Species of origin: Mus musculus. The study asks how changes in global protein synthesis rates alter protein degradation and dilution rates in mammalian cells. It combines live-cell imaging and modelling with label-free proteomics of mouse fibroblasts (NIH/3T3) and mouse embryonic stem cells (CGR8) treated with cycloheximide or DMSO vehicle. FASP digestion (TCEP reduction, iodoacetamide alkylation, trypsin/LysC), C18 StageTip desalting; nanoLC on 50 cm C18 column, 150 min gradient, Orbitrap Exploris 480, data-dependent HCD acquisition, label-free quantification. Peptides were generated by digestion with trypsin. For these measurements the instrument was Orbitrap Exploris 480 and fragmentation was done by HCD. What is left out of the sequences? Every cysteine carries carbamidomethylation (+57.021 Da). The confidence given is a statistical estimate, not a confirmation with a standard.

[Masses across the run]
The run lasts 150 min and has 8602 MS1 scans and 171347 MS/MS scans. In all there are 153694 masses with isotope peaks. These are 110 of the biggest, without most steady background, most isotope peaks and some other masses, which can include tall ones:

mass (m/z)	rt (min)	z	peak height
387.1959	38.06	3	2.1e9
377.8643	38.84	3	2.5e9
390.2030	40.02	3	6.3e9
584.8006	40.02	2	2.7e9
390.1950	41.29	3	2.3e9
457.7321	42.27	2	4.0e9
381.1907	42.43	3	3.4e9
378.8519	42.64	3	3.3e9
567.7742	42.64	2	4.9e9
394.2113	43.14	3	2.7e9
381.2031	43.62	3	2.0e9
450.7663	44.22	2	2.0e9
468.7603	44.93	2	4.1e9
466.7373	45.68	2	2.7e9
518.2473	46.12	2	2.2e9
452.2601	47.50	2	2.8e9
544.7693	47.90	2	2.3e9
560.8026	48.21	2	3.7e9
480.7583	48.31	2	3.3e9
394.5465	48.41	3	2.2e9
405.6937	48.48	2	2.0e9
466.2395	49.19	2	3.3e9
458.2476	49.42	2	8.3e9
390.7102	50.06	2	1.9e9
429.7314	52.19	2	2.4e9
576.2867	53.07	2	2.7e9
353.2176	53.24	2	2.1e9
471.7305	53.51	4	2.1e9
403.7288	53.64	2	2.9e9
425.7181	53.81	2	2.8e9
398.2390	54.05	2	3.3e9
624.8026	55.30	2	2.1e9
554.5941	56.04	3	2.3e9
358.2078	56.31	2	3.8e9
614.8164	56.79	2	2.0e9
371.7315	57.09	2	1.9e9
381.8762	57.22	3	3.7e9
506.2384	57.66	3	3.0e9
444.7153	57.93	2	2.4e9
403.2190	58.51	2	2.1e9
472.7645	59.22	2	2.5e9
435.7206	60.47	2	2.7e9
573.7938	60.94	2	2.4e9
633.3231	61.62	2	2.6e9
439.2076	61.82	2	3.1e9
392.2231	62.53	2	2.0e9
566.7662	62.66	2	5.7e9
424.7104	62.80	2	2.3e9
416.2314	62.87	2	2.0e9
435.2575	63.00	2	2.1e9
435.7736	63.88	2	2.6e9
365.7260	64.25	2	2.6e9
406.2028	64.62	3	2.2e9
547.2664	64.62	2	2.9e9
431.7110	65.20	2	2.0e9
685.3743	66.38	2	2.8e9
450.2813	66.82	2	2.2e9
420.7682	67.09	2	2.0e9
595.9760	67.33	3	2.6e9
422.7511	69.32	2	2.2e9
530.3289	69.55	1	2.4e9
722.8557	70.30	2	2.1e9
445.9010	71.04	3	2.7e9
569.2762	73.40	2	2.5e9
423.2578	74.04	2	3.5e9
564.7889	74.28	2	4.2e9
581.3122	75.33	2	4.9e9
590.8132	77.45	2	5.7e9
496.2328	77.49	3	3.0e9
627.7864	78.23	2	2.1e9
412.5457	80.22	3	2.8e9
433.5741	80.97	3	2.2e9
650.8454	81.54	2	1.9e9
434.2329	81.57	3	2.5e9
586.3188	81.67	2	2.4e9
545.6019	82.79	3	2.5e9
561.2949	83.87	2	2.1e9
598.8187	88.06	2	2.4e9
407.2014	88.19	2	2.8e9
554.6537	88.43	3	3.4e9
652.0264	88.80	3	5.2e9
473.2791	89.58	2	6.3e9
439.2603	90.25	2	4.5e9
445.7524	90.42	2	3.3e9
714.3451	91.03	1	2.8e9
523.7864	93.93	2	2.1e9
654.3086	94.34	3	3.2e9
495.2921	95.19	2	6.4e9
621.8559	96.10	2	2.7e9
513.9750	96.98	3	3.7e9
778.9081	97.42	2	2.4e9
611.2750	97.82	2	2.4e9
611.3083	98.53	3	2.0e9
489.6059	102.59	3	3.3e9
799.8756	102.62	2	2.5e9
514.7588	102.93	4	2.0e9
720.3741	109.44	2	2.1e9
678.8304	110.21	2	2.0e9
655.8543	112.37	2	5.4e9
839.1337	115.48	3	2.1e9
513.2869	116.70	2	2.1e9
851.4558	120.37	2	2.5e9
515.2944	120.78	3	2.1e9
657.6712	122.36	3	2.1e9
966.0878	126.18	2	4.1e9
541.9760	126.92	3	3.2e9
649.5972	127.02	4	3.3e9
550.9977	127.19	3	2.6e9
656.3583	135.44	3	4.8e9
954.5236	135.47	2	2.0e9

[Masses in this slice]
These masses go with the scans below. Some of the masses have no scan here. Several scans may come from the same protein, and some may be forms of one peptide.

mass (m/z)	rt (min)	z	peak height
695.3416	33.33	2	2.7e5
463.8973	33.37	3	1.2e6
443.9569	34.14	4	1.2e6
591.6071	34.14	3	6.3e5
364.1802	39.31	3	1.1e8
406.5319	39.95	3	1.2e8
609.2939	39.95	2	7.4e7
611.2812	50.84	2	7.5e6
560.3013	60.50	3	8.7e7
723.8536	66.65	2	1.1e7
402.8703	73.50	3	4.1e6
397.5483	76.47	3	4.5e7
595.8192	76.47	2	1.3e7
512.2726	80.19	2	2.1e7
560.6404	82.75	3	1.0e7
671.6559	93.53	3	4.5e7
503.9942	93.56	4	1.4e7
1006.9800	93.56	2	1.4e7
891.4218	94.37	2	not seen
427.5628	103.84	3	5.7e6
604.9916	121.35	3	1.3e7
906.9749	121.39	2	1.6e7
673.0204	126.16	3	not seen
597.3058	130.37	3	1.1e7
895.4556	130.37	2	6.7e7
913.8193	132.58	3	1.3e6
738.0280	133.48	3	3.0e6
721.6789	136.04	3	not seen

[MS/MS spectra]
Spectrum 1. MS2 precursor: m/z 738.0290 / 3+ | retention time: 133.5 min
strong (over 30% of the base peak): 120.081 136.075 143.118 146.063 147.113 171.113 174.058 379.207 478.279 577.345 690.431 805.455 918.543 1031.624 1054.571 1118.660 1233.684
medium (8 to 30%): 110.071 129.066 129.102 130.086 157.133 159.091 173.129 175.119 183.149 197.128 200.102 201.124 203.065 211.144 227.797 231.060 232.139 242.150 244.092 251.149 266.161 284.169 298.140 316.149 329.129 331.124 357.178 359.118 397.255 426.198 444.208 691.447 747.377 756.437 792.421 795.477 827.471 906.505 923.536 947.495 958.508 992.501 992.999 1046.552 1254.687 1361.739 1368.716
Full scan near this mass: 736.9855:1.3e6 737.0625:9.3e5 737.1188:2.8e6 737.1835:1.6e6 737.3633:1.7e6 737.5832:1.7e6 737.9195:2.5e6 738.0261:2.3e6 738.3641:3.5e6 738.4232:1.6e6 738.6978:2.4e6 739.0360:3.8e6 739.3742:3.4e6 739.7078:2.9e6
Best match: (+42.01)-MDDQQALNSIMQDLAVLHK
ID confidence: confident
Marked peaks: 110.071 (Imm-H), 129.102 (y1-H2O+), 130.086 (y1-NH3+), 146.063 (a1+), 147.113 (y1+), 174.058 (b1+), 266.161 (y2-H2O+), 284.169 (y2+), 397.255 (y3+), 795.477 (y7+), 906.505 (y8-NH3+), 923.536 (y8+), 1054.571 (y9+), 1254.687 (y11+), 1368.716 (y12+)

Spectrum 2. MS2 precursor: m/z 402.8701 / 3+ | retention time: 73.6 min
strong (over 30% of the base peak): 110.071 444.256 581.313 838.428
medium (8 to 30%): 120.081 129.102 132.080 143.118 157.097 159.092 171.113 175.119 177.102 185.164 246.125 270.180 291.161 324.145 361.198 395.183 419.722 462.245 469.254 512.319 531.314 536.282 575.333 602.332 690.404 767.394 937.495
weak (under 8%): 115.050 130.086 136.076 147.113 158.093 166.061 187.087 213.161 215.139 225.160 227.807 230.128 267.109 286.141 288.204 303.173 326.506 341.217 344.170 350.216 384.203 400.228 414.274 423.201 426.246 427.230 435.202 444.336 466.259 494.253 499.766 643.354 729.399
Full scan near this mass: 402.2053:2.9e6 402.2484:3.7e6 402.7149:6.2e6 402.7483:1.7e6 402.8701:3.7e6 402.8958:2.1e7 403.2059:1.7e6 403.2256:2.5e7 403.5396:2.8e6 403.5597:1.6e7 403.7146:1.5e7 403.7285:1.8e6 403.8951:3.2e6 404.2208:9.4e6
Best match: unknown
A peptide near this m/z would explain some peaks: VGIVAWHPTAR [z=3] - 157.097 (b2+), 175.119 (y1+), 270.180 (b3+), 444.256 (y4+), 581.313 (y5+), 767.394 (y6+), 838.428 (y7+), 937.495 (y8+)

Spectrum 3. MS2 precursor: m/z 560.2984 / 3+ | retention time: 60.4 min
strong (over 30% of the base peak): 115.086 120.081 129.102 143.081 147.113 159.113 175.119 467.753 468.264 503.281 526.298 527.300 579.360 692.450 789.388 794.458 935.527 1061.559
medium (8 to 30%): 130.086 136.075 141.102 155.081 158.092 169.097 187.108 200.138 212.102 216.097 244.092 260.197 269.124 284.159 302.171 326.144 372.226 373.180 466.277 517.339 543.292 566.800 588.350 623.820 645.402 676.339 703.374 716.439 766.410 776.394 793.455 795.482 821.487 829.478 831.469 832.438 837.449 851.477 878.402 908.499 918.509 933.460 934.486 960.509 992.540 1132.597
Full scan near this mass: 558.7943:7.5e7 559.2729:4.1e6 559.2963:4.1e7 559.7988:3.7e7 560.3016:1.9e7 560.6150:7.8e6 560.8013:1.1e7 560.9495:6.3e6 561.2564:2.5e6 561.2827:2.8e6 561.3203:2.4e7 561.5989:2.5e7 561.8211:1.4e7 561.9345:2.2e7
Best match: DQLKAYGALTENVTR
ID confidence: fairly confident
Marked peaks: 136.075 (Imm-Y), 158.092 (y1-NH3+), 175.119 (y1+), 216.097 (a2+), 244.092 (b2+), 776.394 (b7+), 832.438 (y7+), 960.509 (b9+), 1061.559 (b10+)

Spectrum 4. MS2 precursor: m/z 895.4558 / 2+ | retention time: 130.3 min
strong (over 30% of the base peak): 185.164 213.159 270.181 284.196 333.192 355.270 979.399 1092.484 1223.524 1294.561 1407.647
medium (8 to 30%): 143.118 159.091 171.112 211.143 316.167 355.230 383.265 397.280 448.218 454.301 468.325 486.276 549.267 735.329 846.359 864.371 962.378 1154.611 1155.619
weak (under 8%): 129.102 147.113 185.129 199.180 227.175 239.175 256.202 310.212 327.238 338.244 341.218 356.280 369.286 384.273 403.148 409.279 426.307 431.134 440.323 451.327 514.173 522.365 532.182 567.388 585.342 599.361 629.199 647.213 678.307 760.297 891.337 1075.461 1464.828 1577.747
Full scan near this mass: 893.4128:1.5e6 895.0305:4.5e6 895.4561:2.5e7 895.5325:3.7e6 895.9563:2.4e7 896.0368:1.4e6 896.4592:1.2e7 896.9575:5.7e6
Best match: VLGILAMIDEGETDWK
ID confidence: confident
Marked peaks: 129.102 (y1-H2O+), 143.118 (LG-CO internal), 147.113 (y1+), 159.091 (Imm-W), 171.112 (LG internal), 185.129 (LA internal), 185.164 (a2+), 199.180 (IL-CO internal), 213.159 (b2+), 227.175 (IL internal), 270.181 (b3+), 284.196 (LGI internal), 316.167 (y2-NH3+), 333.192 (y2+), 355.270 (a4+), 383.265 (b4+), 397.280 (LGIL internal), 403.148 (GETD internal), 448.218 (y3+), 549.267 (y4+), 567.388 (b6+), 678.307 (y5+), 735.329 (y6+), 846.359 (y7-H2O+), 864.371 (y7+), 962.378 (y8-NH3+), 979.399 (y8+), 1075.461 (y9-NH3+), 1092.484 (y9+), 1223.524 (y10+), 1294.561 (y11+), 1407.647 (y12+), 1577.747 (y14+)

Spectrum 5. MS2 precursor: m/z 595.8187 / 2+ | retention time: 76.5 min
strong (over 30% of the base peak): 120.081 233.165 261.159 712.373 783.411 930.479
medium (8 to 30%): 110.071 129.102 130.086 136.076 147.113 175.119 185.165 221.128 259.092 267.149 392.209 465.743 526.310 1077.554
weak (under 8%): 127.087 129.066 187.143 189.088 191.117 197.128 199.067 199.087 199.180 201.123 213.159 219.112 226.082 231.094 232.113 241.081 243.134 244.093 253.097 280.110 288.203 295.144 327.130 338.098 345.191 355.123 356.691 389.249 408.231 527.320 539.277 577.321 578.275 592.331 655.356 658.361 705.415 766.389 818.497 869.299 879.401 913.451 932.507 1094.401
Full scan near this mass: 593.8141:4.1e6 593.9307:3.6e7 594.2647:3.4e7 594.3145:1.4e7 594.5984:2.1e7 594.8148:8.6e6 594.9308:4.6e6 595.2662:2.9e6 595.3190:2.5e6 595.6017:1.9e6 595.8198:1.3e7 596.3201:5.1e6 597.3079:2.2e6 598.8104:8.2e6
Best match: LFFAGEHTIR
ID confidence: confident
Marked peaks: 110.071 (Imm-H), 120.081 (Imm-F), 129.066 (AG internal), 175.119 (y1+), 191.117 (FA-CO internal), 219.112 (FA internal), 233.165 (a2+), 261.159 (b2+), 267.149 (FF-CO internal), 288.203 (y2+), 295.144 (FF internal), 356.691 (y6++), 389.249 (y3+), 392.209 (y7++), 408.231 (b3+), 465.743 (y8++), 526.310 (y4+), 539.277 (y9++), 655.356 (y5+), 712.373 (y6+), 766.389 (y7-NH3+), 783.411 (y7+), 913.451 (y8-NH3+), 930.479 (y8+), 1077.554 (y9+)

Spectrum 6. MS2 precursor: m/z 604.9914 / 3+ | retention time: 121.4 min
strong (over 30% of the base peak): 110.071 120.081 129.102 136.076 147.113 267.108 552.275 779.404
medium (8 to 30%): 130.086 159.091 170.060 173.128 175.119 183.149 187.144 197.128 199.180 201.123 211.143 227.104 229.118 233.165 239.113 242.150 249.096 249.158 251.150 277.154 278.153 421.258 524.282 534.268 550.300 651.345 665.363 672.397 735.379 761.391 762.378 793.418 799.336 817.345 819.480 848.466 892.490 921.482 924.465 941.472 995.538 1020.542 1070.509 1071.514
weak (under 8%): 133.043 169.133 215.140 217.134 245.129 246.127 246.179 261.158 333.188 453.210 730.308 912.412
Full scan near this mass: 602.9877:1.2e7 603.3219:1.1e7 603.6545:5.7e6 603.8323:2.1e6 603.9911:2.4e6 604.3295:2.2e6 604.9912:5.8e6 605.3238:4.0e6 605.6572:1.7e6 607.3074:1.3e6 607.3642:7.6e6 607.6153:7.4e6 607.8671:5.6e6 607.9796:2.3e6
Best match: HLDSVLQQLQTEVFR
ID confidence: confident
Marked peaks: 110.071 (Imm-H), 120.081 (Imm-F), 175.119 (y1+), 201.123 (LD-CO internal), 227.104 (b4++), 229.118 (LD internal), 242.150 (LQ internal), 251.150 (b2+), 333.188 (b6++), 421.258 (y3+), 453.210 (b4+), 524.282 (a5+), 534.268 (b5-H2O+), 550.300 (y4+), 552.275 (b5+), 651.345 (y5+), 665.363 (b6+), 761.391 (y6-H2O+), 762.378 (y6-NH3+), 779.404 (y6+), 793.418 (b7+), 892.490 (y7+), 921.482 (b8+), 1020.542 (y8+)

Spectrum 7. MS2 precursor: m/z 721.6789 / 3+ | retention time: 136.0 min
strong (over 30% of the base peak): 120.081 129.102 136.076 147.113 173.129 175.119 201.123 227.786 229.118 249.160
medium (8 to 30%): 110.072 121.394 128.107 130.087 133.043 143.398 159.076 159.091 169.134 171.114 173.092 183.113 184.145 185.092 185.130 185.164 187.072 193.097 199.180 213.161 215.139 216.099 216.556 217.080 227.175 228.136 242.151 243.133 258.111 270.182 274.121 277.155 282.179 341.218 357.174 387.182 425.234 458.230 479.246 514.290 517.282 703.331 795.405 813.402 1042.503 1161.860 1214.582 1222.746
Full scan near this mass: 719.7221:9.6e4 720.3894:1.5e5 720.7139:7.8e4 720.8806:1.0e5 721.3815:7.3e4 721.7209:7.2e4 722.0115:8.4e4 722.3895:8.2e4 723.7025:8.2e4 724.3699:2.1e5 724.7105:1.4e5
Best match: no peptide assigned

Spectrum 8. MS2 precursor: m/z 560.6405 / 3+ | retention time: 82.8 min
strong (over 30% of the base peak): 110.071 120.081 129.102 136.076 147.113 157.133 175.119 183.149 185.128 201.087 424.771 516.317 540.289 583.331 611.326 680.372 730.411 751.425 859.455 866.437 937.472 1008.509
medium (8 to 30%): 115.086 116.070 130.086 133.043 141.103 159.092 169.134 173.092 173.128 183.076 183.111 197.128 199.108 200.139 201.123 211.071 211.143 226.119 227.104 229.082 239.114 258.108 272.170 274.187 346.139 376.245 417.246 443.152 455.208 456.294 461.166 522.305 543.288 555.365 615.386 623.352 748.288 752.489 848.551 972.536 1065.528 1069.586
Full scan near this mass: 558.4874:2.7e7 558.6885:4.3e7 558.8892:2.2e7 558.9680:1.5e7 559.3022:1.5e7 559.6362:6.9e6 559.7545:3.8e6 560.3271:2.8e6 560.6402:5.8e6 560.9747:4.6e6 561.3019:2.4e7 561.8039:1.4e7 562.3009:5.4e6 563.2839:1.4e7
Best match: FKTYAPLAFRYFR
ID confidence: fairly confident
Marked peaks: 120.081 (Imm-F), 136.076 (Imm-Y), 175.119 (y1+), 540.289 (b4+), 611.326 (b5+), 859.455 (y6+), 972.536 (y7+), 1069.586 (y8+)
Likely co-fragmented peptide: LAADAGTFLSR [z=2] - 185.128 (b2+), 522.305 (y4+), 623.352 (y5+), 680.372 (y6+), 866.437 (y8+), 937.472 (y9+), 1008.509 (y10+)

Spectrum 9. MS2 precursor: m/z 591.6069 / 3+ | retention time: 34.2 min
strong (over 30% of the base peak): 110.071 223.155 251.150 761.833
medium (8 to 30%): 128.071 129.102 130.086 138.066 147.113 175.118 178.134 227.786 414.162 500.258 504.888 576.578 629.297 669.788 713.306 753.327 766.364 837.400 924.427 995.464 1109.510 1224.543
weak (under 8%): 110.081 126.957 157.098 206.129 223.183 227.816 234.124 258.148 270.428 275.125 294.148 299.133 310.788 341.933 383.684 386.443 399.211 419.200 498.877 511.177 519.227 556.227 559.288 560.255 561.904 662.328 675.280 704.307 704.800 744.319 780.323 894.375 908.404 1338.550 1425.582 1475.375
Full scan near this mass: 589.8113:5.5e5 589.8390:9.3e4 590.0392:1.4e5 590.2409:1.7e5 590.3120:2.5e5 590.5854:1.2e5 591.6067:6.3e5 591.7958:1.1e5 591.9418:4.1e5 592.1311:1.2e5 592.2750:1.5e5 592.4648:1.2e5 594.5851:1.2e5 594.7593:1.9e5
Best match: HLPSNDNASAHETSHR
ID confidence: confident
Marked peaks: 110.071 (Imm-H), 175.118 (y1+), 223.155 (a2+), 251.150 (b2+), 299.133 (PSN internal), 383.684 (y6++), 399.211 (y3+), 414.162 (PSND internal), 419.200 (y7++), 500.258 (y4+), 629.297 (y5+), 669.788 (y12++), 704.307 (y13-H2O++), 704.800 (y13-NH3++), 713.306 (y13++), 753.327 (y14-NH3++), 761.833 (y14++), 766.364 (y6+), 837.400 (y7+), 924.427 (y8+), 995.464 (y9+), 1109.510 (y10+), 1224.543 (y11+)

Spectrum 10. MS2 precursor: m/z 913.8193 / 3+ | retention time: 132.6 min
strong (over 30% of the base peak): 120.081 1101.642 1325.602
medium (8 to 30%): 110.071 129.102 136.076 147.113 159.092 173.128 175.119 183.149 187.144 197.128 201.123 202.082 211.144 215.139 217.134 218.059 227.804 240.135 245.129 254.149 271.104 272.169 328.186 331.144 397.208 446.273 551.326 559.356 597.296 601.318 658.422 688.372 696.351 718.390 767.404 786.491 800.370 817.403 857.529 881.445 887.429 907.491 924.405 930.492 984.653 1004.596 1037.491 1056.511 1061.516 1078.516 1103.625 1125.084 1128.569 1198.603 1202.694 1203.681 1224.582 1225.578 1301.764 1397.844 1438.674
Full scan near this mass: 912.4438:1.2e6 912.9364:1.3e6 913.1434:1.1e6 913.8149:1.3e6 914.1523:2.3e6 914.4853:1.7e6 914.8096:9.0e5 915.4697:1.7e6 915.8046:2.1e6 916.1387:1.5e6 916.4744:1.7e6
Best match: NSSIASDIHGDDLIVTPFAQVLASLR
ID confidence: fairly confident
Marked peaks: 110.071 (Imm-H), 120.081 (Imm-F), 175.119 (y1+), 202.082 (b2+), 271.104 (b3-H2O+), 446.273 (y4+), 551.326 (y10++), 559.356 (y5+), 658.422 (y6+), 786.491 (y7+), 857.529 (y8+), 1004.596 (y9+), 1101.642 (y10+), 1125.084 (y21-H2O++), 1202.694 (y11+), 1301.764 (y12+), 1325.602 (b13+), 1438.674 (b14+)

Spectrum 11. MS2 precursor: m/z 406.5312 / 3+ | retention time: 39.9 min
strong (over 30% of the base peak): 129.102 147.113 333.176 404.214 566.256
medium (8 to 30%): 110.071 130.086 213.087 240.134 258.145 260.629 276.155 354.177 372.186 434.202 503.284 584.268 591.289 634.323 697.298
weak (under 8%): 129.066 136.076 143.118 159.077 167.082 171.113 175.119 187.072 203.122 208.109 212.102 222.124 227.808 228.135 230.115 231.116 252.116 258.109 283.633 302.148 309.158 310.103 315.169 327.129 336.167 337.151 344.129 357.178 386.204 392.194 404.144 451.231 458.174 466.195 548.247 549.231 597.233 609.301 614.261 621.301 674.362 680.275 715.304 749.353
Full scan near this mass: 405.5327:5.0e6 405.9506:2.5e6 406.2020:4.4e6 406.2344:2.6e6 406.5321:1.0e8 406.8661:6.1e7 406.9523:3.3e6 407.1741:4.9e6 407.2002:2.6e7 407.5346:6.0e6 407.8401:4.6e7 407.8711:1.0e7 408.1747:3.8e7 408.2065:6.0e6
Best match: EKNPDMVAGEK
ID confidence: confident
Marked peaks: 129.066 (AG internal), 129.102 (y1-H2O+), 130.086 (y1-NH3+), 143.118 (VA-CO internal), 147.113 (y1+), 159.077 (GE-CO internal), 171.113 (VA internal), 187.072 (GE internal), 203.122 (MV-CO internal), 212.102 (NP internal), 213.087 (PD internal), 228.135 (VAG internal), 231.116 (MV internal), 240.134 (b2-H2O+), 258.109 (AGE internal), 258.145 (b2+), 276.155 (y2+), 283.633 (b5-H2O++), 315.169 (y3-H2O+), 327.129 (NPD internal), 333.176 (y3+), 344.129 (PDM internal), 354.177 (b3-H2O+), 357.178 (VAGE internal), 372.186 (b3+), 386.204 (y4-H2O+), 404.214 (y4+), 434.202 (b8-H2O++), 451.231 (b4-H2O+), 503.284 (y5+), 566.256 (b5-H2O+), 584.268 (b5+), 634.323 (y6+), 697.298 (b6-H2O+), 715.304 (b6+), 749.353 (y7+)

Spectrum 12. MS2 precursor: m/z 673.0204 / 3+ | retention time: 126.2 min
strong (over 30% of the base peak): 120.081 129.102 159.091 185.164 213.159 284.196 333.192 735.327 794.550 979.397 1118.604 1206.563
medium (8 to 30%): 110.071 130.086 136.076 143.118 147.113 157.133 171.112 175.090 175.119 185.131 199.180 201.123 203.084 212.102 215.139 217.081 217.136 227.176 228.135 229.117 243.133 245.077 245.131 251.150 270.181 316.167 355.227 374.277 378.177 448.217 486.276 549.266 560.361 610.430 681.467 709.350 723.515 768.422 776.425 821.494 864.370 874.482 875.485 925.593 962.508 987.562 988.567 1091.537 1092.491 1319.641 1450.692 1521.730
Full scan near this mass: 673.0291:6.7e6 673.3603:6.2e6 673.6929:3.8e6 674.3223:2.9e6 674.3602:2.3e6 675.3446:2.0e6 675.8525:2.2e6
Against scan 4, this peptide measures about 227.14 Da heavier. Shared peaks include that scan's y1+, y2+, y3+, y4+, y6+, y7+, y8+ and y9+.
Best match: VKVLGILAMIDEGETDWK
ID confidence: fairly confident
Marked peaks: 129.102 (y1-H2O+), 130.086 (y1-NH3+), 147.113 (y1+), 159.091 (Imm-W), 270.181 (VLG internal), 284.196 (LGI internal), 316.167 (y2-NH3+), 333.192 (y2+), 448.217 (y3+), 549.266 (y4+), 610.430 (b6+), 723.515 (b7+), 735.327 (y6+), 776.425 (b15-H2O++), 794.550 (b8+), 864.370 (y7+), 925.593 (b9+), 979.397 (y8+), 1092.491 (y9+)

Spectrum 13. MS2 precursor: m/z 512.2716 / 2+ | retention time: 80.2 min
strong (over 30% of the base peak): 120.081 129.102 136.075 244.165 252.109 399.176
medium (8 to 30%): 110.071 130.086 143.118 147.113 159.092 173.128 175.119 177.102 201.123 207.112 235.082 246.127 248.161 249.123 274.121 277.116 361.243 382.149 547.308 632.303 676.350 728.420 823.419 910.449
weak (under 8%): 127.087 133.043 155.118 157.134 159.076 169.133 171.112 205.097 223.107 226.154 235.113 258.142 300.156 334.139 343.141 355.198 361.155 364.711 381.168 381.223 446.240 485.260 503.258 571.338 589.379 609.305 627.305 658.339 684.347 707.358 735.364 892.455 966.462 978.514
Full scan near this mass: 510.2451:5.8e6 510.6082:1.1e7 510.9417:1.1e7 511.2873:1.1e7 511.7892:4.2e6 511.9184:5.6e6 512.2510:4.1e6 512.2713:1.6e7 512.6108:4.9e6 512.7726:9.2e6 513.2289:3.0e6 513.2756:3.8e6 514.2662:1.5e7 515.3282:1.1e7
Best match: LSFEGELTK
ID confidence: confident
Marked peaks: 120.081 (Imm-F), 129.102 (y1-H2O+), 130.086 (y1-NH3+), 147.113 (y1+), 173.128 (a2+), 201.123 (b2+), 248.161 (y2+), 300.156 (GEL internal), 334.139 (FEG internal), 361.243 (y3+), 547.308 (y5+), 658.339 (y6-H2O+), 676.350 (y6+), 823.419 (y7+), 910.449 (y8+)

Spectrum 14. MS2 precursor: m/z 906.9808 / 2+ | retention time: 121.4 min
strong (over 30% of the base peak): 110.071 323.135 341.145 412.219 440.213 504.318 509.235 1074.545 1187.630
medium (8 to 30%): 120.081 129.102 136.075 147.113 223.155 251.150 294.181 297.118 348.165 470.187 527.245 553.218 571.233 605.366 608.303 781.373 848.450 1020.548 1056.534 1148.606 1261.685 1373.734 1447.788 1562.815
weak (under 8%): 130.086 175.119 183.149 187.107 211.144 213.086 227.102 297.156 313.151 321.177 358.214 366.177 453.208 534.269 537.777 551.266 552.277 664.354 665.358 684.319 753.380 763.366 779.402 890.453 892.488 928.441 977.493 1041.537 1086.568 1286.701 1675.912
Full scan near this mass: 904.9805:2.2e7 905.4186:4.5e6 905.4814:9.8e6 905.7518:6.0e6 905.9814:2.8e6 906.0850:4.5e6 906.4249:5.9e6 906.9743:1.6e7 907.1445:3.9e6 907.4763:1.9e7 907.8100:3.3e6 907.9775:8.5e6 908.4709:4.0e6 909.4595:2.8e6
The same neutral mass as scan 6, at another charge and at about the same time. Shared peaks include that scan's b2+, b4+, b5+, b6+, y1+, y6+, y7+ and y8+.
Best match: HLDSVLQQLQTEVFR
ID confidence: confident
Marked peaks: 110.071 (Imm-H), 120.081 (Imm-F), 175.119 (y1+), 223.155 (a2+), 251.150 (b2+), 348.165 (b3-H2O+), 366.177 (b3+), 453.208 (b4+), 534.269 (b5-H2O+), 552.277 (b5+), 665.358 (b6+), 779.402 (y6+), 892.488 (y7+), 1020.548 (y8+), 1148.606 (y9+), 1261.685 (y10+), 1447.788 (y12+), 1562.815 (y13+), 1675.912 (y14+)

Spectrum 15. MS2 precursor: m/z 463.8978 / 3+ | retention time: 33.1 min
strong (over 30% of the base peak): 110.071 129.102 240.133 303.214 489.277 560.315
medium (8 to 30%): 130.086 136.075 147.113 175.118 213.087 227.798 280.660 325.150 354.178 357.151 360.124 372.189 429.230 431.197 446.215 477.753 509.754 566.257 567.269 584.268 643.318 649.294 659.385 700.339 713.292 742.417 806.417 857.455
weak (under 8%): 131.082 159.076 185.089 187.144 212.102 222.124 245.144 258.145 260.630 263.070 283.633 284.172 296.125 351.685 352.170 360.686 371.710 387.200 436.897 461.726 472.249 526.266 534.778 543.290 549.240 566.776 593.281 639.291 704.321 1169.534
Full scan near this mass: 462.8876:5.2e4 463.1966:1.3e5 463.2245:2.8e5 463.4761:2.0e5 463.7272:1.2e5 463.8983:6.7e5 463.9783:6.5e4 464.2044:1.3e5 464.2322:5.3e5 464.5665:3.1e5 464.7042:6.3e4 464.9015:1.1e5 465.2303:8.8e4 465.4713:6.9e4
Compared with scan 11, this peptide measures about 172.10 Da heavier. Recurring here: scan 11's b2+, b3+ and b5+. Shifted by that mass: scan 11's y6+ to 806.417 (y7+ here).
Best match: EKNPDM(+15.99)VAGEKR
ID confidence: confident
Marked peaks: 175.118 (y1+), 212.102 (NP internal), 213.087 (PD internal), 240.133 (b2-H2O+), 245.144 (y4++), 258.145 (b2+), 263.070 (DM(+15.99) internal), 280.660 (y5++), 283.633 (b5-H2O++), 303.214 (y2+), 354.178 (b3-H2O+), 357.151 (b6-H2O++), 360.124 (PDM(+15.99) internal), 372.189 (b3+), 472.249 (y4-NH3+), 477.753 (y9-CH4SO++), 489.277 (y4+), 509.754 (y9++), 534.778 (y10-CH4SO++), 543.290 (y5-NH3+), 560.315 (y5+), 566.257 (b5-H2O+), 566.776 (y10++), 584.268 (b5+), 659.385 (y6+), 713.292 (b6-H2O+), 742.417 (y7-CH4SO+), 806.417 (y7+)

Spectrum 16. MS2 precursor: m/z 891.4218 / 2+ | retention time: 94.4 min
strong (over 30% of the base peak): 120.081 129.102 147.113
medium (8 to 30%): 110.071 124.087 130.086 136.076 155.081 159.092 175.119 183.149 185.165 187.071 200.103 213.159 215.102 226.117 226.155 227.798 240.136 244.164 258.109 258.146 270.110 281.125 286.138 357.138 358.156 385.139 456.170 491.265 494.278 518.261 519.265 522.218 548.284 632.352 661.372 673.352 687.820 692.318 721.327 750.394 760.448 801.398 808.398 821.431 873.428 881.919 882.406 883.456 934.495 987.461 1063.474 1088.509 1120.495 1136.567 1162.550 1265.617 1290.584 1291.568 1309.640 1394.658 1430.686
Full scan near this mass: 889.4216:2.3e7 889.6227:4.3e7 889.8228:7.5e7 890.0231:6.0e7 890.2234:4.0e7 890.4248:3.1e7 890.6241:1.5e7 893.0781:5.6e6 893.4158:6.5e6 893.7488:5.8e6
Best match: unidentified

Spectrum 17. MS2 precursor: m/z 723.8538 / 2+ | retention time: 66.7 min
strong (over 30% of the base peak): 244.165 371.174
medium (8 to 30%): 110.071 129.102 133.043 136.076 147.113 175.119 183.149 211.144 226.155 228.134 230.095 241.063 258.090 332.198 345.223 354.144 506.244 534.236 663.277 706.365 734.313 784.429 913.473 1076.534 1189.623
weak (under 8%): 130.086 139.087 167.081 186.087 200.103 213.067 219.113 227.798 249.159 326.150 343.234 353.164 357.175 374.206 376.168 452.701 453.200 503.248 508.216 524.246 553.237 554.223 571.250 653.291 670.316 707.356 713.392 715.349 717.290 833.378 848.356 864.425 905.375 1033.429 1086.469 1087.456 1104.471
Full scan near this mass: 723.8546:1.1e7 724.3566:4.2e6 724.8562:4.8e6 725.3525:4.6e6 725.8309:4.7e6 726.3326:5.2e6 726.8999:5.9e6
Best match: CPLYEANGQAVPK
ID confidence: confident
Marked peaks: 129.102 (y1-H2O+), 130.086 (y1-NH3+), 133.043 (a1+), 136.076 (Imm-Y), 147.113 (y1+), 183.149 (PL-CO internal), 186.087 (AN internal), 200.103 (QA internal), 211.144 (PL internal), 226.155 (y2-H2O+), 230.095 (a2+), 244.165 (y2+), 258.090 (b2+), 343.234 (y3+), 353.164 (b3-H2O+), 371.174 (b3+), 374.206 (PLY internal), 503.248 (PLYE internal), 506.244 (a4+), 534.236 (b4+), 663.277 (b5+), 713.392 (y7+), 715.349 (p-NH3++), 734.313 (b6+), 784.429 (y8+), 848.356 (b7+), 905.375 (b8+), 913.473 (y9+), 1033.429 (b9+), 1076.534 (y10+), 1086.469 (b10-H2O+), 1087.456 (b10-NH3+), 1104.471 (b10+), 1189.623 (y11+)

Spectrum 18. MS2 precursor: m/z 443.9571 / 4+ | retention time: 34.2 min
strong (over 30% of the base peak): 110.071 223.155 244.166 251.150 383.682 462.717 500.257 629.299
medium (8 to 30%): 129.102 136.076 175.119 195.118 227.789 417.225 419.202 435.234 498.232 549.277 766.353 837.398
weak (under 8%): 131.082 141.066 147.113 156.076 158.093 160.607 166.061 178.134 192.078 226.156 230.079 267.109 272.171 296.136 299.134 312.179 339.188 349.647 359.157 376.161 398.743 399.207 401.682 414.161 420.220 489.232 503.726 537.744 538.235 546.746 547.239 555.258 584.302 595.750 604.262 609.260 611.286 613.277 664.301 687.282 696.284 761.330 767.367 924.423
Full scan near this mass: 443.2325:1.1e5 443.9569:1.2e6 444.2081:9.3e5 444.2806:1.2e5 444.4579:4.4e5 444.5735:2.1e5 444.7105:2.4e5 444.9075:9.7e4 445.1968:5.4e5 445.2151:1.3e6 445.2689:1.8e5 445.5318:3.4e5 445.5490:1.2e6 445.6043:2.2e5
The same neutral mass as scan 9, in a different charge state and at about the same time. Shared peaks include that scan's y3+, y4+, y5+, y6+, y6++, y7+, y7++ and y8+.
Best match: HLPSNDNASAHETSHR
ID confidence: confident
Marked peaks: 110.071 (Imm-H), 158.093 (y1-NH3+), 175.119 (y1+), 223.155 (a2+), 230.079 (ND internal), 251.150 (b2+), 267.109 (HE internal), 296.136 (SAH internal), 299.134 (PSN internal), 312.179 (y2+), 383.682 (y6++), 399.207 (y3+), 414.161 (PSND internal), 417.225 (b4-H2O+), 419.202 (y7++), 435.234 (b4+), 462.717 (y8++), 489.232 (y9-H2O++), 498.232 (y9++), 500.257 (y4+), 546.746 (y10-NH3++), 549.277 (b5+), 555.258 (y10++), 604.262 (y11-NH3++), 611.286 (y5-H2O+), 629.299 (y5+), 664.301 (b6+), 761.330 (b7-NH3+), 766.353 (y6+), 837.398 (y7+), 924.423 (y8+)

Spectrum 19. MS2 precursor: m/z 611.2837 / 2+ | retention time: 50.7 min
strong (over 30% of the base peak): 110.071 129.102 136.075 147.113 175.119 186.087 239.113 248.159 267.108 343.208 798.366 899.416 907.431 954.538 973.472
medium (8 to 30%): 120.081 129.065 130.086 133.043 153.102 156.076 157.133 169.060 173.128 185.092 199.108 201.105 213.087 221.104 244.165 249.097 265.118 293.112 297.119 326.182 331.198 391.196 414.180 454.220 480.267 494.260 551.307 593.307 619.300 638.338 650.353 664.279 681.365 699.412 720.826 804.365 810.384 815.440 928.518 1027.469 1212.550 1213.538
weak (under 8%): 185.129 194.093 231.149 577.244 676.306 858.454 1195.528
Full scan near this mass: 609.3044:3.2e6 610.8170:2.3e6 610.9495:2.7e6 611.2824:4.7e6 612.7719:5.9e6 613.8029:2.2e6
Best match: EGQPCGVYSPK
ID confidence: confident
Marked peaks: 129.102 (y1-H2O+), 130.086 (y1-NH3+), 133.043 (Imm-C(cam)), 136.075 (Imm-Y), 147.113 (y1+), 169.060 (b2-H2O+), 244.165 (y2+), 297.119 (b3-H2O+), 331.198 (y3+), 414.180 (PCGV internal), 454.220 (y8++), 494.260 (y4+), 577.244 (PCGVY internal), 650.353 (y6+), 664.279 (PCGVYS internal), 810.384 (y7+), 907.431 (y8+)

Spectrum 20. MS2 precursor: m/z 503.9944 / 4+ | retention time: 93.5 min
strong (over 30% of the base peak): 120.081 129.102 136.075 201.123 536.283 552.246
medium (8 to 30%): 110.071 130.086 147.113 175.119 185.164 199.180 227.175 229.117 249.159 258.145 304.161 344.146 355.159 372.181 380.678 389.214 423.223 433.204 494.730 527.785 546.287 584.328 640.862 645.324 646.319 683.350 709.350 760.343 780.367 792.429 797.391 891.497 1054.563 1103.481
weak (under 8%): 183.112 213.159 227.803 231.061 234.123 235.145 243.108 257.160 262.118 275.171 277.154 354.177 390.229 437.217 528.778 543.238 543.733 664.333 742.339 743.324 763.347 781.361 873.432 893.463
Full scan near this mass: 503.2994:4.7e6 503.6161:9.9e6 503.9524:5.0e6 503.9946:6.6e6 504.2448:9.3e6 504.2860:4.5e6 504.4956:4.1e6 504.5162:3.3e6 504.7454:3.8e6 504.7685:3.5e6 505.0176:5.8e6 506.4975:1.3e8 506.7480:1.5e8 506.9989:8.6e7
Best match: KKDASDDLDDLNFFNQK
ID confidence: confident
Marked peaks: 120.081 (Imm-F), 129.102 (b2++), 130.086 (y1-NH3+), 147.113 (y1+), 231.061 (DD internal), 234.123 (NF-CO internal), 243.108 (NQ internal), 257.160 (y2-H2O+), 258.145 (y2-NH3+), 262.118 (NF internal), 275.171 (y2+), 344.146 (DDL internal), 380.678 (b7++), 389.214 (y3+), 437.217 (b8++), 494.730 (b9++), 536.283 (y4+), 543.238 (b10-H2O++), 543.733 (b10-NH3++), 552.246 (b10++), 645.324 (b6+), 683.350 (y5+), 742.339 (y12++), 743.324 (b7-NH3+), 760.343 (b7+), 780.367 (y6-NH3+), 797.391 (y6+), 873.432 (b8+), 1103.481 (b10+)
Likely co-fragmented peptide: DIILYVKEEMKK [z=3] - 229.117 (b2+), 664.333 (y5+), 792.429 (y6+), 891.497 (y7+), 1054.563 (y8+)

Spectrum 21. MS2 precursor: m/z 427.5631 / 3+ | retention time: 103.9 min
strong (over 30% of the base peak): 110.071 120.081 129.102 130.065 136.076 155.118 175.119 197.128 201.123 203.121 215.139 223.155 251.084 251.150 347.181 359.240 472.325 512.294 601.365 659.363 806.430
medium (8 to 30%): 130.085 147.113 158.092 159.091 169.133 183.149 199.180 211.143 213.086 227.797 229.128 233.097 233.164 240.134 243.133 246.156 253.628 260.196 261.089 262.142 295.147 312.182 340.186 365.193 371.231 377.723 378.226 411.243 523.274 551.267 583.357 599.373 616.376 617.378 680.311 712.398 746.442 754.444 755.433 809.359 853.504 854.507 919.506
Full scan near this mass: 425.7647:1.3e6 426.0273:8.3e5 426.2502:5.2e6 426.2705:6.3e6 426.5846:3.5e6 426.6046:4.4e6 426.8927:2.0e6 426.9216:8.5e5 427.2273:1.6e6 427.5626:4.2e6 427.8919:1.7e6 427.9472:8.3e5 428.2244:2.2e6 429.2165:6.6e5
Best match: HINWEELLAR
ID confidence: confident
Marked peaks: 110.071 (Imm-H), 158.092 (y1-NH3+), 159.091 (Imm-W), 175.119 (y1+), 223.155 (a2+), 229.128 (y2-NH3+), 246.156 (y2+), 251.150 (b2+), 347.181 (b3-H2O+), 359.240 (y3+), 365.193 (b3+), 472.325 (y4+), 523.274 (a4+), 551.267 (b4+), 583.357 (y5-H2O+), 601.365 (y5+), 680.311 (b5+), 712.398 (y6-H2O+), 809.359 (b6+)

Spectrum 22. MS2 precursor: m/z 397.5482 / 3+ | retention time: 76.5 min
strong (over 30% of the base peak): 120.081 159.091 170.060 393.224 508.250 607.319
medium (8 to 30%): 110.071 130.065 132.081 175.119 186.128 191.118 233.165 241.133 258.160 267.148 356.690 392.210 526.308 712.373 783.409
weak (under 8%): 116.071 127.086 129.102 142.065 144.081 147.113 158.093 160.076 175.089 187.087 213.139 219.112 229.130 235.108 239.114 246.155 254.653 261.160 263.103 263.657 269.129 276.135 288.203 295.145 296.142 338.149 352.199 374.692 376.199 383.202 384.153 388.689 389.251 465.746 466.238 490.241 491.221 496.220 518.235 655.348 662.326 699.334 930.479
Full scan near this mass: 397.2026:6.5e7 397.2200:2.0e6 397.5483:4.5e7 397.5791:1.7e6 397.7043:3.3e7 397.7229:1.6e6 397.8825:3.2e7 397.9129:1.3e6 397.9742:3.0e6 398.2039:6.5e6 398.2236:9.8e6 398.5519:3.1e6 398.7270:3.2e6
Same neutral mass as scan 5, at another charge and at about the same time. Shared peaks include that scan's y4+, y5+, y6+, y6++, y7+, y7++, y8+ and y8++.
Best match: LFFAGEHTIR
ID confidence: confident
Marked peaks: 110.071 (Imm-H), 120.081 (Imm-F), 158.093 (y1-NH3+), 175.119 (y1+), 233.165 (a2+), 254.653 (y4-H2O++), 261.160 (b2+), 263.657 (y4++), 276.135 (FAG internal), 288.203 (y2+), 352.199 (HTI internal), 356.690 (y6++), 383.202 (y7-H2O++), 389.251 (y3+), 392.210 (y7++), 465.746 (y8++), 526.308 (y4+), 655.348 (y5+), 712.373 (y6+), 783.409 (y7+), 930.479 (y8+)

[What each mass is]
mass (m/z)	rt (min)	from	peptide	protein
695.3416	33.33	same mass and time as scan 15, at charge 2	EKNPDM(+15.99)VAGEKR	Eif2s2
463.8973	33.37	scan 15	EKNPDM(+15.99)VAGEKR	Eif2s2
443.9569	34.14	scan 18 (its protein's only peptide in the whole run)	HLPSNDNASAHETSHR	Zmat1 (rests on one peptide)
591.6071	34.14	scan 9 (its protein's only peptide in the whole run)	HLPSNDNASAHETSHR	Zmat1 (rests on one peptide)
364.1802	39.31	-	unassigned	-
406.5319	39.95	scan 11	EKNPDMVAGEK	Eif2s2
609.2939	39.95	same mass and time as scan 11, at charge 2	EKNPDMVAGEK	Eif2s2
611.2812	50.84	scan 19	EGQPCGVYSPK	Igfbp6
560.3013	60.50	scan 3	DQLKAYGALTENVTR	Map3k2
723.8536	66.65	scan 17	CPLYEANGQAVPK	Kdm1a
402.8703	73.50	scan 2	unassigned	-
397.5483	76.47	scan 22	LFFAGEHTIR	Kdm1a
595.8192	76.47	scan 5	LFFAGEHTIR	Kdm1a
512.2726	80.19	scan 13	LSFEGELTK	Serpinf1
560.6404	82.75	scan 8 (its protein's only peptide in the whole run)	FKTYAPLAFRYFR	Pip5k1b (rests on one peptide)
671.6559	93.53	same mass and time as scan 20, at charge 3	KKDASDDLDDLNFFNQK	Eif2s2
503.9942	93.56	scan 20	KKDASDDLDDLNFFNQK	Eif2s2
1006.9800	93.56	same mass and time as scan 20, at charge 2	KKDASDDLDDLNFFNQK	Eif2s2
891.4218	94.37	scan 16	unassigned	-
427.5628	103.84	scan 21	HINWEELLAR	Rps6kb1
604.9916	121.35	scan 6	HLDSVLQQLQTEVFR	Igfbp6
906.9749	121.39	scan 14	HLDSVLQQLQTEVFR	Igfbp6
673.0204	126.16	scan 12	VKVLGILAMIDEGETDWK	Ppa1
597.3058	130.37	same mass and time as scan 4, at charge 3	VLGILAMIDEGETDWK	Ppa1
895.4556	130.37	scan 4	VLGILAMIDEGETDWK	Ppa1
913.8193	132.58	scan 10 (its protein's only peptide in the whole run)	NSSIASDIHGDDLIVTPFAQVLASLR	Pde4d (rests on one peptide)
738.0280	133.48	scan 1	(+42.01)-MDDQQALNSIMQDLAVLHK	Map3k2
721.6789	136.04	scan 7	unassigned	-

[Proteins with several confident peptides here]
- Scans 1 and 3: 2 peptides of Mitogen-activated protein kinase kinase kinase 2 (Map3k2, Q61083). These scans cover residues 1-19 and 447-461 of its 619 residues.
- Scans 4 and 12: 2 peptides of Inorganic pyrophosphatase (Ppa1, Q9D819). These scans cover residues 138-155 of its 289 residues.
- Scans 5, 17 and 22: 2 peptides of Lysine-specific histone demethylase 1A (Kdm1a, Q6ZQ88). These scans cover residues 361-373 and 797-806 of its 853 residues.
- Scans 6, 14 and 19: 2 peptides of Insulin-like growth factor-binding protein 6 (Igfbp6, P47880). These scans cover residues 68-78 and 163-177 of its 238 residues.
- Scans 11, 15 and 20: 3 peptides of Eukaryotic translation initiation factor 2 subunit 2 (Eif2s2, Q99L45). These scans cover residues 63-79 and 187-198 of its 331 residues.